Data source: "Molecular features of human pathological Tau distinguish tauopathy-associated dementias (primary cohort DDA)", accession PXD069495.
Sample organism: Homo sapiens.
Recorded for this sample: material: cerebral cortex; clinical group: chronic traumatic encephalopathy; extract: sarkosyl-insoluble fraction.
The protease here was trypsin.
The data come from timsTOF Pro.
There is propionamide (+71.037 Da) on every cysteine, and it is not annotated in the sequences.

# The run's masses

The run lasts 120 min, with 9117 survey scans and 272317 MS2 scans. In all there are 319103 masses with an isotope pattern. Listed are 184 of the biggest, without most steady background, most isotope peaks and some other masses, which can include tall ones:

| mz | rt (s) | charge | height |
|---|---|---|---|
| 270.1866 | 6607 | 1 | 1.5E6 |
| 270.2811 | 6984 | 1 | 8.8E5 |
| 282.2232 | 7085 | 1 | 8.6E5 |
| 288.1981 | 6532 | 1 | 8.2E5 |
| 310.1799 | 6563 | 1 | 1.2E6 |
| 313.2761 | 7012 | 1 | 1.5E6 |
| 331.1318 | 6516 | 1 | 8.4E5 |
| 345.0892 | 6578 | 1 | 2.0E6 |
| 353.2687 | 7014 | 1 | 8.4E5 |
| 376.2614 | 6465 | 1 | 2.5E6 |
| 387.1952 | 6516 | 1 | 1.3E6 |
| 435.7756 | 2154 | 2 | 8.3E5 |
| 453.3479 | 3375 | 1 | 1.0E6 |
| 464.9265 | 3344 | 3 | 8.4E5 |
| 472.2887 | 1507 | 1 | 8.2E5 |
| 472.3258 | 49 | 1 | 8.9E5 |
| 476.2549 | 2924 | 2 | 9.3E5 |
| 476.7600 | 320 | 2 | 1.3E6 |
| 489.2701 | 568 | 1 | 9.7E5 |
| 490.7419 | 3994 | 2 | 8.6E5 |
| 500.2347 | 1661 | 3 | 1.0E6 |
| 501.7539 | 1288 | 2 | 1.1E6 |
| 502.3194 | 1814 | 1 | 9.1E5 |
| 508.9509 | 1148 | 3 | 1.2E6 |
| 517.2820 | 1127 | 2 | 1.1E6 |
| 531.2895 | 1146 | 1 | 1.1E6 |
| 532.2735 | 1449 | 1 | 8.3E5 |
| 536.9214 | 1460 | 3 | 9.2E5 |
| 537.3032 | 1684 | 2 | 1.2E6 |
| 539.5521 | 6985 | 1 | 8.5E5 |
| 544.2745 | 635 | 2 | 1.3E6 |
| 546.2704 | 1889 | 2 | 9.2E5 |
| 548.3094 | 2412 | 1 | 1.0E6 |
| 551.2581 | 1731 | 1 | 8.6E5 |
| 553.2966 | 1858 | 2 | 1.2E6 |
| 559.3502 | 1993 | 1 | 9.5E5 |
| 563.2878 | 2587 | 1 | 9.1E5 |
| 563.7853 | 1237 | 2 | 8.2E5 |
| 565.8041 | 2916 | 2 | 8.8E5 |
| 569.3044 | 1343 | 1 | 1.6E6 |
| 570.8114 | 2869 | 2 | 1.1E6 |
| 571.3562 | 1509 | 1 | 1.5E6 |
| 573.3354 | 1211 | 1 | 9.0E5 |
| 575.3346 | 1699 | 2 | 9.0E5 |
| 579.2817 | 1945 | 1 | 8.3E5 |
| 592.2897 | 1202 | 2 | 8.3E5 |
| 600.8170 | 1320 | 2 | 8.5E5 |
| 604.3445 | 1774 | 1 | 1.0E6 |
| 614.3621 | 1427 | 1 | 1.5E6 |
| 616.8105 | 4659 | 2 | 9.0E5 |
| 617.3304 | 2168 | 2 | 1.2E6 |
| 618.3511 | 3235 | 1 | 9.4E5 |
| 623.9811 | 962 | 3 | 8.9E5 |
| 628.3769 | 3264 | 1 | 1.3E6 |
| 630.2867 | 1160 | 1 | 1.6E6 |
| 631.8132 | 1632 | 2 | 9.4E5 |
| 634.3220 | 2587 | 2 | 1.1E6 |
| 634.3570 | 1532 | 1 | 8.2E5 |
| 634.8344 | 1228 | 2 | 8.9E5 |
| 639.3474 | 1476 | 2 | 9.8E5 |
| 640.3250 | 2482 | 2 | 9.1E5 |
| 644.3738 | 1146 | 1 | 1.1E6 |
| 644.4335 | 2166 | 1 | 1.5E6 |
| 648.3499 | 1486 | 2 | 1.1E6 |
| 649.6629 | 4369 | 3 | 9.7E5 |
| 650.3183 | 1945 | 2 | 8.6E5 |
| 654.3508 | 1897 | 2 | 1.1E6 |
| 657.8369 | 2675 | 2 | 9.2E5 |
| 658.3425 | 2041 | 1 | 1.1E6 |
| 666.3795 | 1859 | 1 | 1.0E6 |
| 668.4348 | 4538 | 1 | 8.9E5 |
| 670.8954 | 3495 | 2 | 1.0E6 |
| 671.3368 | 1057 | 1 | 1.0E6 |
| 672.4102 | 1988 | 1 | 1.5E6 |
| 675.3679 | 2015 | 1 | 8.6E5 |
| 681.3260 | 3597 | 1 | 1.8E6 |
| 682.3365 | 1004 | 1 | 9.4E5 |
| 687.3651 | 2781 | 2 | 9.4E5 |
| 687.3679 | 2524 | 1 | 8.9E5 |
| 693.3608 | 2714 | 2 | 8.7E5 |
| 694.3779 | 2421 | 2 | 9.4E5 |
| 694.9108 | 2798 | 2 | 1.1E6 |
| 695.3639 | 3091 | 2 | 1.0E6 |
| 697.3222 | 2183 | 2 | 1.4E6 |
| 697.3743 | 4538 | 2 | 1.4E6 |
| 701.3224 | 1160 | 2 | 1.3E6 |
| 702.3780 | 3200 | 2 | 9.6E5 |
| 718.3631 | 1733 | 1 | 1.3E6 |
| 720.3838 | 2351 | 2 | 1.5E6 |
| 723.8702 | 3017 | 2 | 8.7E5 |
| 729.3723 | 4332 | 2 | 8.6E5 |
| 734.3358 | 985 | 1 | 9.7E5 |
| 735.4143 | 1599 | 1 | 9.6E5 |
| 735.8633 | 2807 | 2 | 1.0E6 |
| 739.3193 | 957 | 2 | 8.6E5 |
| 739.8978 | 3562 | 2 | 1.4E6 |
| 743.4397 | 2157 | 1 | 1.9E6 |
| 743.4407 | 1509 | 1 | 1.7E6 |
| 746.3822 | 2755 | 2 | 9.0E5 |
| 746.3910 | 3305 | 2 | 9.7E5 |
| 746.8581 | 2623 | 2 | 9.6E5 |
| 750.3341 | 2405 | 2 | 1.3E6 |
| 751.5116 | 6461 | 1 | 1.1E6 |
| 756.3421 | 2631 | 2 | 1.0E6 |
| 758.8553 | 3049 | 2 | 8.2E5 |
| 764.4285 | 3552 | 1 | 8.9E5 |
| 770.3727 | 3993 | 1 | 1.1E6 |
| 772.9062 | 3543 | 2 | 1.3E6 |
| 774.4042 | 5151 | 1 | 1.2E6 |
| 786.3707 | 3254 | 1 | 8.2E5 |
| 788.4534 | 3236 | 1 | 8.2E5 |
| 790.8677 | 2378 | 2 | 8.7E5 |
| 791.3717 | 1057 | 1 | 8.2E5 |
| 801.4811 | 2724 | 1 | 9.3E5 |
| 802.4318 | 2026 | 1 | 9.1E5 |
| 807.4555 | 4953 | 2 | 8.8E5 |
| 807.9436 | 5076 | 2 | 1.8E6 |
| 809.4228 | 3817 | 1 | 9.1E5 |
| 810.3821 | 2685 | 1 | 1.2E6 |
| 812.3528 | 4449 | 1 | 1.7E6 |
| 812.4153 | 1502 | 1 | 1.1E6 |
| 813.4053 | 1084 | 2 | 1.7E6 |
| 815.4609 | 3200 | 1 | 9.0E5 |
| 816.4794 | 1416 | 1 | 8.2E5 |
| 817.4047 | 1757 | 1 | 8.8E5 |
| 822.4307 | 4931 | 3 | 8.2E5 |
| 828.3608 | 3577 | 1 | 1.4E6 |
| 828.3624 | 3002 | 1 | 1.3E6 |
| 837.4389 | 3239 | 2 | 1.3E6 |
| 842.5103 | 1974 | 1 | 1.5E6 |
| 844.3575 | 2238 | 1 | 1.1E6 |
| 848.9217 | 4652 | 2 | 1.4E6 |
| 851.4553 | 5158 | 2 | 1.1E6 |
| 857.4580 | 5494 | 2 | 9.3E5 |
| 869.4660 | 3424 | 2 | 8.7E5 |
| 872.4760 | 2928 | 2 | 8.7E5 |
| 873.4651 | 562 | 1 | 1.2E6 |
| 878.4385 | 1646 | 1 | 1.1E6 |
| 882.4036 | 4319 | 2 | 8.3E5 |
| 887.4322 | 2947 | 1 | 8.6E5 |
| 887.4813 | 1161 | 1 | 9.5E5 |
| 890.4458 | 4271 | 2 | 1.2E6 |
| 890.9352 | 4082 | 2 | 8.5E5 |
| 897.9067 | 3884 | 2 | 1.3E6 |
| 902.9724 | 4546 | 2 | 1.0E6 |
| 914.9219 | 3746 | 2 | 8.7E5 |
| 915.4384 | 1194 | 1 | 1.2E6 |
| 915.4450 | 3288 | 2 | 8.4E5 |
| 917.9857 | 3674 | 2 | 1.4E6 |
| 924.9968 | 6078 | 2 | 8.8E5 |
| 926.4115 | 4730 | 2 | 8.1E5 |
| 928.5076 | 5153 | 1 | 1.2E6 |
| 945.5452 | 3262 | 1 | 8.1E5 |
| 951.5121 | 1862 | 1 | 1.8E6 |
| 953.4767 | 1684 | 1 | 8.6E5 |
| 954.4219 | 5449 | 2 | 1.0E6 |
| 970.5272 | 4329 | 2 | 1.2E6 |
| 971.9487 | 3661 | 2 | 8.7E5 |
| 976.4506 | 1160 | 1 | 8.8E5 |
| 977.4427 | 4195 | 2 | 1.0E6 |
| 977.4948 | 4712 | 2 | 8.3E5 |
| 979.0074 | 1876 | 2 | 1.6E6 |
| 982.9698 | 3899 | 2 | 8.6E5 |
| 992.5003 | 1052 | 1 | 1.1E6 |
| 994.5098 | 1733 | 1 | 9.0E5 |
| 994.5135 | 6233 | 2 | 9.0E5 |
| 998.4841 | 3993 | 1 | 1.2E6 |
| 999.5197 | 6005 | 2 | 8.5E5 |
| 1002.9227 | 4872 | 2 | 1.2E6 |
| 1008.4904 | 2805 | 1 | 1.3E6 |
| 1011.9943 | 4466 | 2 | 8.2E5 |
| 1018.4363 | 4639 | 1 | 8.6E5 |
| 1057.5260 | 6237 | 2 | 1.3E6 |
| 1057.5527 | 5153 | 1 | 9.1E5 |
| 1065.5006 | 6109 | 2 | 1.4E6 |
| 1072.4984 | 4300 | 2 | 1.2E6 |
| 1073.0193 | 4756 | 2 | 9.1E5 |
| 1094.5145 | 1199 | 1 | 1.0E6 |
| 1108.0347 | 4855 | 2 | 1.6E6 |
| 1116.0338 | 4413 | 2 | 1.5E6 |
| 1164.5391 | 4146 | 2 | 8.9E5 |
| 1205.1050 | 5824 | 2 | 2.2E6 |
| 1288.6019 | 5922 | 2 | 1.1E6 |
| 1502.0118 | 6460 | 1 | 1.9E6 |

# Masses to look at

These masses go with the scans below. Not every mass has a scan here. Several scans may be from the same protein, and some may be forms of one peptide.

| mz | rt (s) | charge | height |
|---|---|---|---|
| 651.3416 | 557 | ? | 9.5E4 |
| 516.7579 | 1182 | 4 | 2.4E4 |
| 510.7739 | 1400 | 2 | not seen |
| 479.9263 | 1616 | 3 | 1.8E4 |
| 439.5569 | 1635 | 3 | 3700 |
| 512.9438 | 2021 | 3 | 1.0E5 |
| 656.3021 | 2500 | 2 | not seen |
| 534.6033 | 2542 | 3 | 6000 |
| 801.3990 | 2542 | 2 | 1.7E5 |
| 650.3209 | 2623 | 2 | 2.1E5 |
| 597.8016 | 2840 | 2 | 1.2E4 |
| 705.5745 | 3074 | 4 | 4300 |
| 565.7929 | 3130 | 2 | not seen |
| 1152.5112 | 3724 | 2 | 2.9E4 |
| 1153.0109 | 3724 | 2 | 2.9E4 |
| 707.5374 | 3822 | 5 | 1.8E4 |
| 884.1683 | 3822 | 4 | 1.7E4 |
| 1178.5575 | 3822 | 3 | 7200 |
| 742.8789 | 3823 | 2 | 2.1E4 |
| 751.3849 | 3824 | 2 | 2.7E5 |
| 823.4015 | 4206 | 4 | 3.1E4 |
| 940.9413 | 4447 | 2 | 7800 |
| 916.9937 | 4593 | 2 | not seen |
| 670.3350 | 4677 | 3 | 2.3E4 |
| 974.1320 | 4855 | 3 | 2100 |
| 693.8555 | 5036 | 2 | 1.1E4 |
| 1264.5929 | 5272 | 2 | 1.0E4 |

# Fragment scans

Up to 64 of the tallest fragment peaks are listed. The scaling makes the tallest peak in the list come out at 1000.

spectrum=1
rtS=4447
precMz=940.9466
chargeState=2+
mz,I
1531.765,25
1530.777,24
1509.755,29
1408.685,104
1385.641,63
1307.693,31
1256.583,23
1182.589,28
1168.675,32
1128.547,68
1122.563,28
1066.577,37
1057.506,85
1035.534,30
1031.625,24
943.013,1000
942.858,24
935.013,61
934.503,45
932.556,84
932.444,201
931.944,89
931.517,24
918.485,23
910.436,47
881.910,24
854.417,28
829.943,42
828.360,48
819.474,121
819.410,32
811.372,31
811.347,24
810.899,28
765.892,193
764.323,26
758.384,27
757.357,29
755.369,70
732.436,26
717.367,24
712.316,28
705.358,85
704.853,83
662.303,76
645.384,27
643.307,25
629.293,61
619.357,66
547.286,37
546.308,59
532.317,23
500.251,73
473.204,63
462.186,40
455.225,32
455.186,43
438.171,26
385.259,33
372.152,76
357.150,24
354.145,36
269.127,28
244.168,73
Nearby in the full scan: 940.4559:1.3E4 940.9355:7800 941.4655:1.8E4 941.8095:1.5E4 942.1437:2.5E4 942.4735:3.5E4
Assignments:
y2 244.168
y4 546.308
y5 645.384
y8 1035.534
y9 1182.589
y11 1408.685
y11^2+ 704.853
y12 1509.755
y12^2+ 755.369
y13^2+ 819.410
b3 372.152
b4 473.204
y13-NH3^2+ 810.899
b3-H2O 354.145
b4-H2O 455.186
b7-H2O 828.360
parent-H2O^2+ 931.944
parent-NH3^2+ 932.444
internal PEFFQD 764.323
y11^2+ isotope 705.358
Proposed peptide: ENQTPEFFQDVCKPK [99%]

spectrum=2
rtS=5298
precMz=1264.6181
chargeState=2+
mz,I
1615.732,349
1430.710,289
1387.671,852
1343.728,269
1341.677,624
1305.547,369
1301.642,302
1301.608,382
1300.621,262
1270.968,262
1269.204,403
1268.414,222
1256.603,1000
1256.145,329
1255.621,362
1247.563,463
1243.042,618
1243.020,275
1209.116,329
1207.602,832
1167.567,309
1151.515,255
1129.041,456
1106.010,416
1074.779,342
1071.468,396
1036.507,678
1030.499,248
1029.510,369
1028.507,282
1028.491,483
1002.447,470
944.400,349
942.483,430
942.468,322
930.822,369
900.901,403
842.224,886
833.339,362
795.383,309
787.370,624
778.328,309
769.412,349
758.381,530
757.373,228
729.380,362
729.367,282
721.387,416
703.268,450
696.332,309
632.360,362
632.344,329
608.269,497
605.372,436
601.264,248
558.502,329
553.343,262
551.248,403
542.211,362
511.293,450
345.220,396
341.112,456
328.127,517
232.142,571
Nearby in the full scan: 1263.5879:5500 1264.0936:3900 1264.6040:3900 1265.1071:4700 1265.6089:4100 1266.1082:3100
Assignments:
y2 232.142
y3 345.220
y5 632.360
y6 769.412
y9 1028.491
y12 1341.677
y21^2+ 1129.041
b8 757.373
b13 1300.621
b14 1387.671
a8 729.380
parent-H2O^2+ 1255.621
Proposed peptide: DGVADVSIEDSVISLSGDHCIIGR [90%]

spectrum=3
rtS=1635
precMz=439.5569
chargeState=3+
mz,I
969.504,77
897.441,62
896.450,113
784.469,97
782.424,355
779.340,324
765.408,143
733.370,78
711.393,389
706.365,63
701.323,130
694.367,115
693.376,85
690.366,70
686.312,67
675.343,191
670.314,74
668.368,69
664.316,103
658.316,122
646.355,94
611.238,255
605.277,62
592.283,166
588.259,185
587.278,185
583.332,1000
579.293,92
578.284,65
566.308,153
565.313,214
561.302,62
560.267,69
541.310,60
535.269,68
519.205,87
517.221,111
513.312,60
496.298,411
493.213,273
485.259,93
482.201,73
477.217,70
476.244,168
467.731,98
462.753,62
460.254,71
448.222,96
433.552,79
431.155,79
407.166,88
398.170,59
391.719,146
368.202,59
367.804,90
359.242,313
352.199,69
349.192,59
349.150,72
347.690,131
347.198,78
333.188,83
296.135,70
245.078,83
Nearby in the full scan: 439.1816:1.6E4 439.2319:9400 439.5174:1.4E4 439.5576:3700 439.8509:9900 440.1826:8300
Assignments:
y3 359.242
y4 496.298
y5 583.332
y6 711.393
y7 782.424
y7^2+ 391.719
b3 349.150
y5-H2O 565.313
y5-NH3 566.308
y6-H2O 693.376
y6-NH3 694.367
y6-H2O^2+ 347.198
y6-NH3^2+ 347.690
y7-NH3 765.408
y8-NH3^2+ 476.244
b4-H2O 517.221
b5-H2O 588.259
parent-H2O^3+ 433.552
internal SHA 296.135
Proposed peptide: QGYWAQSHALR [99%]

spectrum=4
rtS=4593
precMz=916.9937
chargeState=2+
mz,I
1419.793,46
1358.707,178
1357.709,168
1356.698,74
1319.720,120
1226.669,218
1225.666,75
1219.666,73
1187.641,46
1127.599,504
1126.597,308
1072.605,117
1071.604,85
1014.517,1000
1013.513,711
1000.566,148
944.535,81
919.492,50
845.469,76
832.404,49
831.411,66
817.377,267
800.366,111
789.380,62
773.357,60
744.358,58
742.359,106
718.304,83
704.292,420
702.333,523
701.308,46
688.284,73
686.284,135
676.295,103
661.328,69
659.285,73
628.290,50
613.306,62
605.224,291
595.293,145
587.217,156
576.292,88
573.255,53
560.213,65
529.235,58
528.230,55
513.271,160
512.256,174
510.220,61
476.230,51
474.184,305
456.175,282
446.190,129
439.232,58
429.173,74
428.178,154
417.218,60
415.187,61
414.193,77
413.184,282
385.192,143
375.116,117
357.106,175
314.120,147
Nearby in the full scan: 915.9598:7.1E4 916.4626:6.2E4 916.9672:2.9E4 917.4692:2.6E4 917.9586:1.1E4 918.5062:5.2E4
Assignments:
y4 576.292
y7 845.469
y8 944.535
y11 1187.641
Proposed peptide: AINCATSGVVGLVNCLR as its M+1 isotope [55%] / RMDAPASAAAVRAFLER as its M+1 isotope [15%]
Different peptides fit this precursor.

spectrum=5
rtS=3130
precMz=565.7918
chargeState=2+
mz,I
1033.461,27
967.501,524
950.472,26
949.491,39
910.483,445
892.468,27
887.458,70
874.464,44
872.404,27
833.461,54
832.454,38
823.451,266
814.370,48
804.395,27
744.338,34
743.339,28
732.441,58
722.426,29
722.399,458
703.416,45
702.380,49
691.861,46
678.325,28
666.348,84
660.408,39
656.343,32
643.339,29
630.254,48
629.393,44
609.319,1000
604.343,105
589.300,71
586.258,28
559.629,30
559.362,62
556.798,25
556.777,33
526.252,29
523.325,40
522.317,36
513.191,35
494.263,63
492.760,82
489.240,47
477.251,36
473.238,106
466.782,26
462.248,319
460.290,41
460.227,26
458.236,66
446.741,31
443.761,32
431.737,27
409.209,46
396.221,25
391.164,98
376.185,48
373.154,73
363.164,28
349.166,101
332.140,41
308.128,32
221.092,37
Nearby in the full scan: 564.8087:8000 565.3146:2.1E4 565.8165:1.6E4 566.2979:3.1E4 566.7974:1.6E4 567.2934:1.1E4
Assignments:
y2 349.166
y3 462.248
y4 609.319
y5 722.399
y6 823.451
y7 910.483
y8 967.501
b2 221.092
b3 308.128
y2-NH3 332.140
y7-H2O 892.468
y7-H2O^2+ 446.741
y8-H2O 949.491
y8-NH3 950.472
b4-H2O 391.164
parent-H2O^2+ 556.777
Proposed peptide: YGSTLFLCR [99%]

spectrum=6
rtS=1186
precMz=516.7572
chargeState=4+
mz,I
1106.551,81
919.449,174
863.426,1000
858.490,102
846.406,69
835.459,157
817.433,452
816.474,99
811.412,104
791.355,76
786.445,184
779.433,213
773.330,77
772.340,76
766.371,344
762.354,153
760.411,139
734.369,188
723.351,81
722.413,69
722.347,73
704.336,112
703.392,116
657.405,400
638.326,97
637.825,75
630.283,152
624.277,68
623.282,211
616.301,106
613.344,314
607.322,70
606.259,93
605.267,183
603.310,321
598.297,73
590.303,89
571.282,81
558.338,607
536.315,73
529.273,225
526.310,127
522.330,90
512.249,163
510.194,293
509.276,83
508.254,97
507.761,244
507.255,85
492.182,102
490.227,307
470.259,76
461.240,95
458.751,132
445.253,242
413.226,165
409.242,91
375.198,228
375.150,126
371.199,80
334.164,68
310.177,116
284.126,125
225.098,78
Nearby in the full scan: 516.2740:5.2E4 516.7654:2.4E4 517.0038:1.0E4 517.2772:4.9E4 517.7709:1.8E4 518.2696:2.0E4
Assignments:
y3 375.198
y4 490.227
y5 603.310
y6 766.371
y7 863.426
y9 1106.551
y11^2+ 637.825
b4 529.273
y7-NH3 846.406
b6-H2O 772.340
b6-NH3 773.330
parent-H2O^4+ 512.249
internal PAD 284.126
internal PADKP 509.276
y11^2+ isotope 638.326
Proposed peptide: KREDCSPADKPYIDEAR [99%]
Apparently also in the isolation window: SSAEVIAQAR, charge 2, m/z 516.28; its peaks: b4 375.150, y4 445.253, y5 558.338, y6 657.405, y7 786.445

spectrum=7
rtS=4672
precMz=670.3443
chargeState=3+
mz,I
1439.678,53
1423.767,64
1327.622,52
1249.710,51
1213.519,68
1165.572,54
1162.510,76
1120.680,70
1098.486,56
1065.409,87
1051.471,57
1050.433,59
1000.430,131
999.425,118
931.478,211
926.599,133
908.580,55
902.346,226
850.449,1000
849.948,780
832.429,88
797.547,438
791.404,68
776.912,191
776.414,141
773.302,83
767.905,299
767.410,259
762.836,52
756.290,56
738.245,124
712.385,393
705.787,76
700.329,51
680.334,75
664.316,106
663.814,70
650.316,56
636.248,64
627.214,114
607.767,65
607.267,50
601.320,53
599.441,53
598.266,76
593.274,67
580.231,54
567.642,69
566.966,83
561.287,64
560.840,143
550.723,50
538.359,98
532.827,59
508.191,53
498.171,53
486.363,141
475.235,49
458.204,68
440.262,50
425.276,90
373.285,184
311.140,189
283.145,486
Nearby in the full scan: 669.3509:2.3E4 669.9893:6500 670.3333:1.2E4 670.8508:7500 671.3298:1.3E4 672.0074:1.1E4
Assignments:
y3 373.285
y4 486.363
y5 599.441
y7 797.547
y8 926.599
y10 1120.680
y10^2+ 560.840
y11 1249.710
y12 1423.767
y12^2+ 712.385
y13^2+ 776.414
y14^2+ 849.948
y14^3+ 566.966
y15^2+ 931.478
b2 311.140
b3 458.204
b11^2+ 705.787
y8-H2O 908.580
y13-H2O^2+ 767.410
y13-NH3^2+ 767.905
b8-H2O 1065.409
a2 283.145
internal PTLL 425.276
internal PTLLL 538.359
y13^2+ isotope 776.912
y14^2+ isotope 850.449
Proposed peptide: FYFQCEGHEPTLLLIK [99%]

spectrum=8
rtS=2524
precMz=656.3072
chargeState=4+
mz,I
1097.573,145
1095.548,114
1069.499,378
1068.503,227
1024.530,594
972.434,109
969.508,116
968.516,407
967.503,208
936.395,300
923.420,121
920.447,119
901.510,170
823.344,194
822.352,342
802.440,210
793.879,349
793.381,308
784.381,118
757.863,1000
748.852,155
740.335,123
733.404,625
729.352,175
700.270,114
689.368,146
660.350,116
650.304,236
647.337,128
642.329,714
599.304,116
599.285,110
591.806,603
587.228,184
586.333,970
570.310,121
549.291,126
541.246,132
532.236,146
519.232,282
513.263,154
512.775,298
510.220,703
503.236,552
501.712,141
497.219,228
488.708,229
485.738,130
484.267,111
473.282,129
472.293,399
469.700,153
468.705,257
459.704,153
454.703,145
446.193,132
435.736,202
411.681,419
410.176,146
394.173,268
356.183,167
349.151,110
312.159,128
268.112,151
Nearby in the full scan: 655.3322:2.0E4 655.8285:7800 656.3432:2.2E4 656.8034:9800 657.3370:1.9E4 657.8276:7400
Assignments:
y4 472.293
y5 586.333
y6 733.404
y7^2+ 435.736
y8 967.503
y8^2+ 484.267
y9 1024.530
y9^2+ 512.775
y11^2+ 591.806
y12^2+ 642.329
y13^2+ 729.352
y14^2+ 757.863
y15^2+ 793.381
b4 503.236
b5 650.304
b7 822.352
b7^2+ 411.681
b8 936.395
b8^2+ 468.705
b9^2+ 519.232
y14-H2O^2+ 748.852
y15-H2O^2+ 784.381
b3-H2O 356.183
b8-H2O^2+ 459.704
b9-H2O^2+ 510.220
y15^2+ isotope 793.879
Proposed peptide: HVHEFGDNTAGCTSAGPHFNPLSR [99%]

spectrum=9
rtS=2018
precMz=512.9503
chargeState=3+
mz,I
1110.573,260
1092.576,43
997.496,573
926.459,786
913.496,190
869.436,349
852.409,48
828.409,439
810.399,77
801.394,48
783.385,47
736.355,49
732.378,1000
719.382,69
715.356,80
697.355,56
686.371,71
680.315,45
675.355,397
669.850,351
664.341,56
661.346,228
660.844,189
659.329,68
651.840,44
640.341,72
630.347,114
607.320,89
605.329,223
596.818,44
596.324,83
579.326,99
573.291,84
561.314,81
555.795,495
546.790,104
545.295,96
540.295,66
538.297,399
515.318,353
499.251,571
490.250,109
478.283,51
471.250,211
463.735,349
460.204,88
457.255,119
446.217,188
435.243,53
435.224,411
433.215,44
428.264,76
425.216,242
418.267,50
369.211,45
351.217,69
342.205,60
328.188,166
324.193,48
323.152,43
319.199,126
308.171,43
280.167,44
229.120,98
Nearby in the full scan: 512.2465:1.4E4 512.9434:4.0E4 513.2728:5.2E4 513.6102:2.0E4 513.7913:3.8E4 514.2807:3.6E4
Assignments:
y3 425.216
y4 538.297
y5 675.355
y6 732.378
y7 869.436
y7^2+ 435.224
y8 926.459
y8^2+ 463.735
y9 997.496
y9^2+ 499.251
y10 1110.573
y10^2+ 555.795
y11^2+ 605.329
y12^2+ 669.850
y13^2+ 719.382
b3 328.188
y6-NH3 715.356
y7-NH3 852.409
y9-H2O^2+ 490.250
y10-H2O 1092.576
y10-H2O^2+ 546.790
y11-H2O^2+ 596.324
y11-NH3^2+ 596.818
y12-H2O^2+ 660.844
y12-NH3^2+ 661.346
internal VE 229.120
internal GHL 308.171
internal EVL-H2O 324.193
internal EVL 342.205
Proposed peptide: VVEVLAGHGHLYSR [99%]

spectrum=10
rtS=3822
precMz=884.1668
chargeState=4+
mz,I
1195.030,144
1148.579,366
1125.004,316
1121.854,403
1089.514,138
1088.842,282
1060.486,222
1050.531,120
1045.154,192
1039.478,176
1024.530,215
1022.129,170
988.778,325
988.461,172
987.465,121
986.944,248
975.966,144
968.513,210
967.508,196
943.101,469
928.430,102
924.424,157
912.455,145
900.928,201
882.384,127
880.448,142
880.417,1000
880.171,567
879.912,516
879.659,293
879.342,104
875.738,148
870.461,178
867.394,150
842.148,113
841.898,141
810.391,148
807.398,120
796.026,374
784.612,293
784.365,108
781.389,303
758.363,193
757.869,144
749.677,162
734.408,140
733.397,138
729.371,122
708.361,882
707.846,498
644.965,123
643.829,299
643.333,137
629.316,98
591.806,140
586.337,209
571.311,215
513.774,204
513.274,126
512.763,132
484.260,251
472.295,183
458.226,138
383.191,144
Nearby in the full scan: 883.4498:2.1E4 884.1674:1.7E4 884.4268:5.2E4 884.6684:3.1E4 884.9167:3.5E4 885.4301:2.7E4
Compared with scan 8, the neutral mass is about 911.44 Da heavier. Recurring here: that scan's y5, y6, y8, y8^2+, y9, y9^2+, y11^2+ and y14^2+. Moved by the same mass, divided by the ion's charge: scan 8's b7^2+ to 867.394 (b16^2+ here), b8^2+ to 924.424 (b17^2+ here).
Assignments:
y4 472.295
y5 586.337
y6 733.397
y7 870.461
y8 967.508
y8^2+ 484.260
y9 1024.530
y9^2+ 512.763
y11^2+ 591.806
y14^2+ 757.869
y17^2+ 900.928
y19^2+ 986.944
y20^2+ 1060.486
y21^2+ 1125.004
y22^3+ 796.026
y27^3+ 988.461
y29^3+ 1045.154
y31^3+ 1121.854
b5 458.226
b6 571.311
b7 708.361
b8^2+ 383.191
b9 912.455
b11 1148.579
b12^2+ 643.333
b13^2+ 707.846
b14^2+ 781.389
b16^2+ 867.394
b17^2+ 924.424
y15-H2O^2+ 784.365
parent-H2O^4+ 879.659
parent-NH3^4+ 879.912
parent-NH3^4+ isotope 880.171
parent-NH3^4+ 2nd isotope 880.417
y8 isotope 968.513
Proposed peptide: GLTEGLHGFHVHEFGDNTAGCTSAGPHFNPLSR [99%]

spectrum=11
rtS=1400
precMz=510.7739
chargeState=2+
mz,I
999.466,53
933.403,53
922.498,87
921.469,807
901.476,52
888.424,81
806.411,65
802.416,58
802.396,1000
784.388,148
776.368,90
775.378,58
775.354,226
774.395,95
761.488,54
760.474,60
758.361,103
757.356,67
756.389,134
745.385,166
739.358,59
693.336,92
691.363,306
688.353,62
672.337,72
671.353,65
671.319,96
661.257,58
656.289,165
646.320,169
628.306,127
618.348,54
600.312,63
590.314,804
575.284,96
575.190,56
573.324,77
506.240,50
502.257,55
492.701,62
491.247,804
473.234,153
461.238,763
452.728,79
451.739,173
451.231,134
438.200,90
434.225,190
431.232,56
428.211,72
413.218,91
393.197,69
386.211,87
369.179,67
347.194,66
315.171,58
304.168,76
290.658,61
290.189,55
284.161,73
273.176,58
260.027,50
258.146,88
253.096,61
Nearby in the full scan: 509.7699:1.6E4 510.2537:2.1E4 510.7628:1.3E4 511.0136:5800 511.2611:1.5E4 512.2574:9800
Assignments:
y3 347.194
y4 434.225
y5 491.247
y6 590.314
y7 691.363
y8 774.395
y9 921.469
y9^2+ 461.238
b4 431.232
b8 745.385
y2-H2O 258.146
y5-H2O 473.234
y8-H2O 756.389
y9-NH3^2+ 452.728
b4-H2O 413.218
parent-NH3^2+ 502.257
internal T[-18.0106]TV 284.161
Proposed peptide: VFT[-18.0106]TVGSAEK [90%]

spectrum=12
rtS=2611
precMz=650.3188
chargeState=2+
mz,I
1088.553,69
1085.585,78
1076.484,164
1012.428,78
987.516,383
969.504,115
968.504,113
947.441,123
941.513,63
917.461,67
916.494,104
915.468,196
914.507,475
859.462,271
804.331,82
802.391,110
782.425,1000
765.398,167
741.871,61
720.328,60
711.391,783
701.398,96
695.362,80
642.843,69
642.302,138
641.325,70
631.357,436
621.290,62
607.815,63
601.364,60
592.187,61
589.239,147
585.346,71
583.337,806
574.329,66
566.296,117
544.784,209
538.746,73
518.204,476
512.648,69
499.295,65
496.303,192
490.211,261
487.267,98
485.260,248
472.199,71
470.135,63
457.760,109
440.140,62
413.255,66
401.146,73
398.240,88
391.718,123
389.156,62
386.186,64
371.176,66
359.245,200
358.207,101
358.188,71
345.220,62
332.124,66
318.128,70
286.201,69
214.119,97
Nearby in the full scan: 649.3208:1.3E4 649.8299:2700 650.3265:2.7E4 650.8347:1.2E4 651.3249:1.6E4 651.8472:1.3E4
Compared with scan 3, the neutral mass is about 17.03 Da lighter. The peaks in common include scan 3's y3, y4, y5, y6, y7 and y7^2+. Shifted by that mass: that scan's b3 to 332.124.
Assignments:
y3 359.245
y4 496.303
y5 583.337
y6 711.391
y7 782.425
y7^2+ 391.718
y8 968.504
y9^2+ 566.296
b3 332.124
b4 518.204
b5 589.239
b7 804.331
b9 1012.428
y7-NH3 765.398
a4 490.211
y8 isotope 969.504
Proposed peptide: [-17.0265]-QGYWAQSHALR [99%]

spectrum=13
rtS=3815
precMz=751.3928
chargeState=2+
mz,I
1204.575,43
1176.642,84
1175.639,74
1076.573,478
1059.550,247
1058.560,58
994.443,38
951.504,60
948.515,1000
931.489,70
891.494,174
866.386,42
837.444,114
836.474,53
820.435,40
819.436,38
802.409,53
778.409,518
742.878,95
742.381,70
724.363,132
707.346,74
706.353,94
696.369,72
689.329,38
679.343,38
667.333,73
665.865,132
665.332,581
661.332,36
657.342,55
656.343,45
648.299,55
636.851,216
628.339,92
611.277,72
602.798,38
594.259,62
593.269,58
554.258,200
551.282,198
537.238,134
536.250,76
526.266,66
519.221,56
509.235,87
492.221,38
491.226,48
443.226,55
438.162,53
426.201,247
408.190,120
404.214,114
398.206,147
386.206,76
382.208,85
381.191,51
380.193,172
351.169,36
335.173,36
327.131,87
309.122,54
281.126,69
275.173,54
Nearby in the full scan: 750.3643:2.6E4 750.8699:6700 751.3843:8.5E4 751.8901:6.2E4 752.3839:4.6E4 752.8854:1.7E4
Assignments:
y2 275.173
y3 404.214
y4 551.282
y5 665.332
y6 778.409
y7 891.494
y8 948.515
y9 1076.573
y10 1175.639
y11^2+ 636.851
b4 327.131
b5 426.201
b6 554.258
b7 611.277
b8 724.363
b9 837.444
y3-H2O 386.206
y5-NH3 648.299
y8-NH3 931.489
y9-H2O 1058.560
y9-NH3 1059.550
y11-NH3^2+ 628.339
b4-H2O 309.122
b5-H2O 408.190
b6-H2O 536.250
b7-H2O 593.269
b8-H2O 706.353
b9-H2O 819.436
a5 398.206
a6 526.266
a8 696.369
parent-H2O^2+ 742.381
parent-NH3^2+ 742.878
internal GPVQ 382.208
internal NFEQ 519.221
b9-H2O isotope 820.435
y10 isotope 1176.642
Proposed peptide: GDGPVQGIINFEQK [99%]

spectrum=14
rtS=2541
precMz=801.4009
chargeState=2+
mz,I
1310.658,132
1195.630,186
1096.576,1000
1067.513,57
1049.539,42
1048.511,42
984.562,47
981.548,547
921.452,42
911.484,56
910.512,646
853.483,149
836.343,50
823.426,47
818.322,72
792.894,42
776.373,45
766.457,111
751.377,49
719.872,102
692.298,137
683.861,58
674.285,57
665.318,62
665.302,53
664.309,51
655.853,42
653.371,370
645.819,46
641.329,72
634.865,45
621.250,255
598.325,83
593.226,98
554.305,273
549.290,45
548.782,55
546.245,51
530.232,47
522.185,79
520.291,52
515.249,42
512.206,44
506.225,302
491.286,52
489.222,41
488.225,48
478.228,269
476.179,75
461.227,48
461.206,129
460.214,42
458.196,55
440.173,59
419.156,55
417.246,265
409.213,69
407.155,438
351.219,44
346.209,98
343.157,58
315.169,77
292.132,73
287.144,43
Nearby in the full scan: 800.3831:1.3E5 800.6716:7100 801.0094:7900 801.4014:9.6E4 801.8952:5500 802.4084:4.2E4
Assignments:
y3 346.209
y4 417.246
y5 554.305
y6 653.371
y7 766.457
y8 853.483
y9 910.512
y10 981.548
y10^2+ 491.286
y11 1096.576
y11^2+ 548.782
y12 1195.630
y12^2+ 598.325
y13 1310.658
y15^2+ 719.872
b3 292.132
b4 407.155
b5 506.225
b6 621.250
b7 692.298
b9 836.343
b11 1048.511
b14^2+ 664.309
b7-H2O 674.285
b9-H2O 818.322
a5 478.228
parent-NH3^2+ 792.894
Proposed peptide: YGADVDAGSIVHAAQK [99%]

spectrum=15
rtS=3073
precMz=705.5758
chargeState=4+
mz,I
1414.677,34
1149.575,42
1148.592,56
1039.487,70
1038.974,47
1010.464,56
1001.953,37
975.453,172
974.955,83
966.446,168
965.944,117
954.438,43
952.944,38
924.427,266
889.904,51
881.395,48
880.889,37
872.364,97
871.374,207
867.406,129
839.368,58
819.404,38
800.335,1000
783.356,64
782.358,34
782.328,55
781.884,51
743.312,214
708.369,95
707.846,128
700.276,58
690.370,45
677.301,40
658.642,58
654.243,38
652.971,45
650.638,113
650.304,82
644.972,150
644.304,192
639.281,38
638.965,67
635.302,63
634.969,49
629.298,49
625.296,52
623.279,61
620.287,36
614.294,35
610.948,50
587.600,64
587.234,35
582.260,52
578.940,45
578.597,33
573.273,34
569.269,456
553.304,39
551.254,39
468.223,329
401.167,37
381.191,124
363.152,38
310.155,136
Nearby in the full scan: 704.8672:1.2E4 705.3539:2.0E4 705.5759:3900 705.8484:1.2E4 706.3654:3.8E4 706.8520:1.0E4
Relative to scan 10, this peptide measures about 714.36 Da lighter. The peaks in common include scan 10's b7, b11, b13^2+, b16^2+ and b17^2+.
Assignments:
y3 310.155
y4 381.191
y5 468.223
y6 569.269
y7 743.312
y8 800.335
y9 871.374
b7 708.369
b11 1148.592
b13 1414.677
b13^2+ 707.846
b16^2+ 867.406
b16^3+ 578.597
b17^2+ 924.427
b18^2+ 974.955
b18^3+ 650.304
b19^2+ 1010.464
b20^2+ 1038.974
y6-H2O 551.254
y7-H2O^2+ 363.152
y8-H2O 782.328
b6-H2O 553.304
b7-H2O 690.370
b18-H2O^2+ 965.944
b18-NH3^2+ 966.446
b19-NH3^2+ 1001.953
b18^3+ isotope 650.638
b18^2+ isotope 975.453
Proposed peptide: GLTEGLHGFHVHEFGDNTAGCTSAGPH [90%]

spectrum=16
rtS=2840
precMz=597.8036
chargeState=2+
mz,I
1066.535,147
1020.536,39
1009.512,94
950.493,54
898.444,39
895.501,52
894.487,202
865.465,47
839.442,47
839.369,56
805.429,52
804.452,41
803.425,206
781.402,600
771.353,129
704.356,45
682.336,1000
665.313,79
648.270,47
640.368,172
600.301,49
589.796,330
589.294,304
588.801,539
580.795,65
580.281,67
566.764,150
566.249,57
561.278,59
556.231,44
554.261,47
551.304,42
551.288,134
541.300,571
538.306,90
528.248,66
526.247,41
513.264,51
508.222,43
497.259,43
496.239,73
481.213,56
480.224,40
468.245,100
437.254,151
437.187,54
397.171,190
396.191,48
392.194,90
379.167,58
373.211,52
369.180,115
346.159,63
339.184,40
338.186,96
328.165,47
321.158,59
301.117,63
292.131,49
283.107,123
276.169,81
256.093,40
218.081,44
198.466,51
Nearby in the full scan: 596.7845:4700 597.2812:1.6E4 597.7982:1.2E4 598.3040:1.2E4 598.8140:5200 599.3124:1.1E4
Assignments:
y2 338.186
y3 437.254
y4 551.288
y5 682.336
y6 781.402
y7 894.487
y8 1009.512
y9 1066.535
b3 301.117
b5 513.264
y2-NH3 321.158
y5-NH3 665.313
b3-H2O 283.107
b4-H2O 396.191
b4-NH3 397.171
b5-NH3 496.239
parent-H2O^2+ 588.801
parent-NH3^2+ 589.294
internal MNVY 508.222
parent-NH3^2+ isotope 589.796
Proposed peptide: QGDLVMNVYR [99%]

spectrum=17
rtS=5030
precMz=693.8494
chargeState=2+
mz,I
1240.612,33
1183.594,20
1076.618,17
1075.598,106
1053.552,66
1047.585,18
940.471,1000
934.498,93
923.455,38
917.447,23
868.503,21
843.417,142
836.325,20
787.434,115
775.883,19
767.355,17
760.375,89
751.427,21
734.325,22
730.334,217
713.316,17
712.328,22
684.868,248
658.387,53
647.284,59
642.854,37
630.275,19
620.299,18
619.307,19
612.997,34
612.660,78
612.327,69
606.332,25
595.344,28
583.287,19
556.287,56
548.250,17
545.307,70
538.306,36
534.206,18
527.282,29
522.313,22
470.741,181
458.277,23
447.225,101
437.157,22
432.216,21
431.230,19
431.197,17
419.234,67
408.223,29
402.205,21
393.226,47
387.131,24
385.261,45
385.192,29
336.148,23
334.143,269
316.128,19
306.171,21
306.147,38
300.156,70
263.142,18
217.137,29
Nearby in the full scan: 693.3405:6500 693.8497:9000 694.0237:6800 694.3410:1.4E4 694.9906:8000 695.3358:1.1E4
Assignments:
y3 393.226
y4 556.287
y5 730.334
y6 843.417
y7 940.471
y7^2+ 470.741
y8 1053.552
y8^2+ 527.282
b3 334.143
b4 447.225
y5-NH3 713.316
y7-NH3 923.455
y9-NH3^2+ 583.287
b3-H2O 316.128
a3 306.147
internal GEL 300.156
internal PLC 385.192
internal PLCY 548.250
Proposed peptide: FGELPLCYFAR [99%]

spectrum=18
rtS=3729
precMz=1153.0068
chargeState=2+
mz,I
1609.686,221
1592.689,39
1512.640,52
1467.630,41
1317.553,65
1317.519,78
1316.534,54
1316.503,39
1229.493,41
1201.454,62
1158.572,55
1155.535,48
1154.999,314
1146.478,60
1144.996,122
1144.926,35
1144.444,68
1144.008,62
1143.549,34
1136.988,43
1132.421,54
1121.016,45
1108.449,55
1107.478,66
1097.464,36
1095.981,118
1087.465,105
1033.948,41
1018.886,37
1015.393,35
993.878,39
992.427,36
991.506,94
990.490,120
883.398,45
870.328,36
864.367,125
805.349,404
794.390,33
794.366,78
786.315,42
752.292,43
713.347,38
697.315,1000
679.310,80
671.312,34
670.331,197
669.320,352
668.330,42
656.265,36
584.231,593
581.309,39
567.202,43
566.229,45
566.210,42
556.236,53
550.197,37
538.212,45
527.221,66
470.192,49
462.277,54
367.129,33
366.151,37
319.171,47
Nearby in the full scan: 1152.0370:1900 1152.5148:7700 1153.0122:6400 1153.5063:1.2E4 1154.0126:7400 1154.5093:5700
Assignments: none
Proposed peptide: no peptide assigned

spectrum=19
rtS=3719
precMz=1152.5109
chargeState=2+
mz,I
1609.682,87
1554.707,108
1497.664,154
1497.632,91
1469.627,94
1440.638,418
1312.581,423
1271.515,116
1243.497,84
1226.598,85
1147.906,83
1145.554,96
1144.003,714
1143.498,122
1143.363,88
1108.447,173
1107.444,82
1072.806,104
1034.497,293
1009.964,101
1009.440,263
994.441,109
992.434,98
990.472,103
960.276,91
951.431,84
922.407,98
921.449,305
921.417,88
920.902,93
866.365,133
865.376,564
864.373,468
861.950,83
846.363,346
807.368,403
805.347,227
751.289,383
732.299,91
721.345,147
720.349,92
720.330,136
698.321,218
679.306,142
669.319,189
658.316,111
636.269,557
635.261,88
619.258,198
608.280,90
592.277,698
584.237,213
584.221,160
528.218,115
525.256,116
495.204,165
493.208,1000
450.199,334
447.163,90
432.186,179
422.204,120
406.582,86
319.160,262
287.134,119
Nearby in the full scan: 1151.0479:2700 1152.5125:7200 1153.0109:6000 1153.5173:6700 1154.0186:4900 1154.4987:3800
Assignments:
y3 319.160
y4 493.208
y5 592.277
y6 720.330
y7 807.368
y9 1034.497
y11 1312.581
y13 1440.638
y18^2+ 1009.440
b4 287.134
b5 450.199
b7 636.269
b8 751.289
b9 864.373
b11 992.434
b12 1107.444
b15 1497.664
b5-H2O 432.186
b9-H2O 846.363
a5 422.204
parent-H2O^2+ 1143.498
parent-NH3^2+ 1144.003
Proposed peptide: TGGAYGEDLGADYNLSQVCDGK [99%]

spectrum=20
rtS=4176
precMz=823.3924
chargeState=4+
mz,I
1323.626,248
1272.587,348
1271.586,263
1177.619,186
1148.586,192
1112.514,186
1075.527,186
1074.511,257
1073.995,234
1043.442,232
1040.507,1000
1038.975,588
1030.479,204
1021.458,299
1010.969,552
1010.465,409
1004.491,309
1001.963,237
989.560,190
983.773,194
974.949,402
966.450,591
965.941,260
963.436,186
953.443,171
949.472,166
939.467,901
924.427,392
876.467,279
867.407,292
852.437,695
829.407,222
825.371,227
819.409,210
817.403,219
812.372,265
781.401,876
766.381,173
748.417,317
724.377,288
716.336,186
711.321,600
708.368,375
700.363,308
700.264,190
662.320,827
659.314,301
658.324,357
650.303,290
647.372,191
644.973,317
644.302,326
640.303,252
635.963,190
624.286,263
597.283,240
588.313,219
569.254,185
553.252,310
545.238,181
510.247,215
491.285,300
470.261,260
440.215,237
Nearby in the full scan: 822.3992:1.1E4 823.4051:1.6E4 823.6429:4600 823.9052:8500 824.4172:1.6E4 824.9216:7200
Against scan 10, the neutral mass is about 243.10 Da lighter. Shared peaks include scan 10's b7, b11, b16^2+ and b17^2+.
Assignments:
y6 724.377
y7 781.401
y8 852.437
y9 939.467
y10 1040.507
y12 1271.586
b7 708.368
b11 1148.586
b16^2+ 867.407
b17^2+ 924.427
b18^2+ 974.949
b18^3+ 650.303
b19^2+ 1010.465
b20^2+ 1038.975
b29^3+ 1021.458
b5-H2O 440.215
b18-H2O^2+ 965.941
b19-NH3^2+ 1001.963
b18-H2O^2+ isotope 966.450
b19^2+ isotope 1010.969
y12 isotope 1272.587
Proposed peptide: GLTEGLHGFHVHEFGDNTAGCTSAGPHFNPL [90%]

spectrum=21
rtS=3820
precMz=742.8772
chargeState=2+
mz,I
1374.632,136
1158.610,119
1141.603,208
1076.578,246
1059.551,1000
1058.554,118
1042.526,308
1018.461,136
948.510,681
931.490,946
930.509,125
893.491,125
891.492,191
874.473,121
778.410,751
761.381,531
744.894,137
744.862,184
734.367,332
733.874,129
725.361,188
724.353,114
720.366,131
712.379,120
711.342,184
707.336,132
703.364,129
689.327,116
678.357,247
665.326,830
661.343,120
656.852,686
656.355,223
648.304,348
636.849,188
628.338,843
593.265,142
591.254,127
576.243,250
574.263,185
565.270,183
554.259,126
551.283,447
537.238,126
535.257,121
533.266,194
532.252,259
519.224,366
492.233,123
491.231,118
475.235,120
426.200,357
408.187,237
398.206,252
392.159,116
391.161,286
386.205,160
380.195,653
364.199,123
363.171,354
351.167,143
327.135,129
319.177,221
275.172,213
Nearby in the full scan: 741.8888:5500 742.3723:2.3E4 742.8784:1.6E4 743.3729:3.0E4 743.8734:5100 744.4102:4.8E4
Relative to scan 13, this peptide measures about 17.03 Da lighter. Shared peaks include that scan's b4, b5, y2, y4, y5, y6, y7 and y8. Shifted by that mass, divided by the ion's charge: that scan's b6 to 537.238, b8 to 707.336, y9 to 1059.551, y10 to 1158.610, y11^2+ to 628.338.
Assignments:
y2 275.172
y4 551.283
y5 665.326
y6 778.410
y7 891.492
y8 948.510
y9 1059.551
y10 1158.610
y11^2+ 628.338
y12^2+ 656.852
b4 327.135
b5 426.200
b6 537.238
b8 707.336
y3-H2O 386.205
y4-H2O 533.266
y5-NH3 648.304
y6-NH3 761.381
y7-NH3 874.473
y8-H2O 930.509
y8-NH3 931.490
y9-NH3 1042.526
y10-NH3 1141.603
b5-H2O 408.187
b6-H2O 519.224
b7-H2O 576.243
b8-H2O 689.327
a5 398.206
parent-H2O^2+ 733.874
parent-NH3^2+ 734.367
internal NFE 391.161
Proposed peptide: GDGPVQ[-17.0265]GIINFEQK [70%]

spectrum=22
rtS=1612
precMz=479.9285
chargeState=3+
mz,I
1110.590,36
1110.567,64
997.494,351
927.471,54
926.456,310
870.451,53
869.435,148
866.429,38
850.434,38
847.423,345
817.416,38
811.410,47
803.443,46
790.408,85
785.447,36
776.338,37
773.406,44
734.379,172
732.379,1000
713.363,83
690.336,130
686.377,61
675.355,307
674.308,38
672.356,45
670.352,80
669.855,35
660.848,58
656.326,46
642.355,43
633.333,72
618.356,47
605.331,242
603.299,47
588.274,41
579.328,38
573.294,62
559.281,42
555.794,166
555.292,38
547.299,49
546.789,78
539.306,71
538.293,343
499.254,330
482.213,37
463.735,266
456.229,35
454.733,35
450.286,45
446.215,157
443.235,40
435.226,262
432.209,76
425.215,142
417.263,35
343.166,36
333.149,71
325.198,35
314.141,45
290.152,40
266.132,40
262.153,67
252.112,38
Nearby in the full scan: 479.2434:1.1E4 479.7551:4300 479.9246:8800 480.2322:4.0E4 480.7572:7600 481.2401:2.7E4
Against scan 9, the neutral mass is about 99.07 Da lighter. The peaks in common include scan 9's y8, y8^2+, y9, y9^2+, y10, y10^2+, y11^2+ and y12^2+.
Assignments:
y2 262.153
y3 425.215
y4 538.293
y5 675.355
y6 732.379
y7 869.435
y7^2+ 435.226
y8 926.456
y8^2+ 463.735
y9 997.494
y9^2+ 499.254
y10 1110.590
y10^2+ 555.794
y11^2+ 605.331
y12^2+ 669.855
y8-H2O^2+ 454.733
y10-H2O^2+ 546.789
y12-H2O^2+ 660.848
internal GHG 252.112
Proposed peptide: VEVLAGHGHLYSR [99%]

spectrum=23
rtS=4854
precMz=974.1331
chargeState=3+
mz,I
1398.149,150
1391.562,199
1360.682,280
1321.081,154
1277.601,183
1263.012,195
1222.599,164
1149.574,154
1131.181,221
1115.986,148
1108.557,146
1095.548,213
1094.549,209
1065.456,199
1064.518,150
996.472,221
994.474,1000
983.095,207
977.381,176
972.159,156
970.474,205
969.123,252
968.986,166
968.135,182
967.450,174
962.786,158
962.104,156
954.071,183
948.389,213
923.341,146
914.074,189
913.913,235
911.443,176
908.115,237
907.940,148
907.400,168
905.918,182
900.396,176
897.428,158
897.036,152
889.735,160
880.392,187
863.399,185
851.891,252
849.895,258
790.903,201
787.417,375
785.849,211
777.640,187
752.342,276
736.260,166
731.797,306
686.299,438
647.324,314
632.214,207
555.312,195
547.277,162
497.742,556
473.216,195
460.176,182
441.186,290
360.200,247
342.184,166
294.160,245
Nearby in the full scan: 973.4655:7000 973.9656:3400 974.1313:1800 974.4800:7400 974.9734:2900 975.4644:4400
Assignments:
y3 360.200
y5 647.324
y7 897.428
y8 994.474
y8^2+ 497.742
y9^2+ 547.277
b6 686.299
b15^2+ 849.895
b16^2+ 913.913
y7-NH3 880.392
y19-H2O^2+ 1108.557
parent-NH3^3+ 968.135
internal CLNA 473.216
Proposed peptide: HSSSCLPLPEFVDNTQVPSYCLNAR as its M+1 isotope [70%] / HSSSCLPLPEFVDNTQ[+0.9840]VPSYCLNAR [15%]
The 1 Da shift has two readings: isotope or deamidation.

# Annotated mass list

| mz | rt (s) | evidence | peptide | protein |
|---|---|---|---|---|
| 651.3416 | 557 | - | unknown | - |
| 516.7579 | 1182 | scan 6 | KREDCSPADKPYIDEAR | CMBL |
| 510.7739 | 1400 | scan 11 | VFT[-18.0106]TVGSAEK | FASN |
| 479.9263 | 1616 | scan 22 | VEVLAGHGHLYSR | FASN |
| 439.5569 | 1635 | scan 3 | QGYWAQSHALR | TBC1D24 |
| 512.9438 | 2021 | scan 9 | VVEVLAGHGHLYSR | FASN |
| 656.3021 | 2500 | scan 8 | HVHEFGDNTAGCTSAGPHFNPLSR | SOD1 |
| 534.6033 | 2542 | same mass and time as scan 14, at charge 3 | YGADVDAGSIVHAAQK | ELFN2 |
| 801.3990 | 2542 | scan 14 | YGADVDAGSIVHAAQK | ELFN2 |
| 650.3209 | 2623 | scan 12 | [-17.0265]-QGYWAQSHALR | TBC1D24 |
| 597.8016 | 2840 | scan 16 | QGDLVMNVYR | FASN |
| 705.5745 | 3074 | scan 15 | GLTEGLHGFHVHEFGDNTAGCTSAGPH | SOD1 |
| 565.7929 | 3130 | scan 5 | YGSTLFLCR | FASN |
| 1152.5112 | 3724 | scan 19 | TGGAYGEDLGADYNLSQVCDGK | FASN |
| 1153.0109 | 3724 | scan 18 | unknown | - |
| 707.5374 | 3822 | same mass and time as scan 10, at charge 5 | GLTEGLHGFHVHEFGDNTAGCTSAGPHFNPLSR | SOD1 |
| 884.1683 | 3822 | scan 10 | GLTEGLHGFHVHEFGDNTAGCTSAGPHFNPLSR | SOD1 |
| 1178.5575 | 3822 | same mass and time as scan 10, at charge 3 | GLTEGLHGFHVHEFGDNTAGCTSAGPHFNPLSR | SOD1 |
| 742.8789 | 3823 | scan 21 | GDGPVQ[-17.0265]GIINFEQK (uncertain) | SOD1, if the peptide is right |
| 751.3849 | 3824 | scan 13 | GDGPVQGIINFEQK | SOD1 |
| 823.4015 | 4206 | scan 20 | GLTEGLHGFHVHEFGDNTAGCTSAGPHFNPL | SOD1 |
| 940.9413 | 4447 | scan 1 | ENQTPEFFQDVCKPK | FASN |
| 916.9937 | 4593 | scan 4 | AINCATSGVVGLVNCLR as its M+1 isotope (uncertain) | FASN, if the peptide is right |
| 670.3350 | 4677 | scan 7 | FYFQCEGHEPTLLLIK | TBC1D24 |
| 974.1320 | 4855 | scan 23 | HSSSCLPLPEFVDNTQVPSYCLNAR as its M+1 isotope (uncertain) | TBC1D24 |
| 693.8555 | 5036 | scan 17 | FGELPLCYFAR | TBC1D24 |
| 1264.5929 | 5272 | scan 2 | DGVADVSIEDSVISLSGDHCIIGR | SOD1 |

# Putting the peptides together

- Scans 1, 5, 9, 11, 16, 19 and 22: 7 peptides of Fatty acid synthase (FASN, P49327). These scans cover residues 1242-1255, 1396-1404, 1498-1507, 1695-1704, 1981-1995 and 2450-2471 of its 2511 residues. Scan 4 may belong here too.
- Scans 2, 8, 10, 13, 15 and 20: 6 peptides of Superoxide dismutase [Cu-Zn] (SOD1, P00441). These scans cover residues 11-24, 38-70 and 93-116 of its 154 residues. Scan 21 may belong here too.
- Scans 3, 7, 12, 17 and 23: 4 peptides of TBC1 domain family member 24 (TBC1D24, Q9ULP9). These scans cover residues 41-51, 85-109, 217-227 and 382-397 of its 559 residues.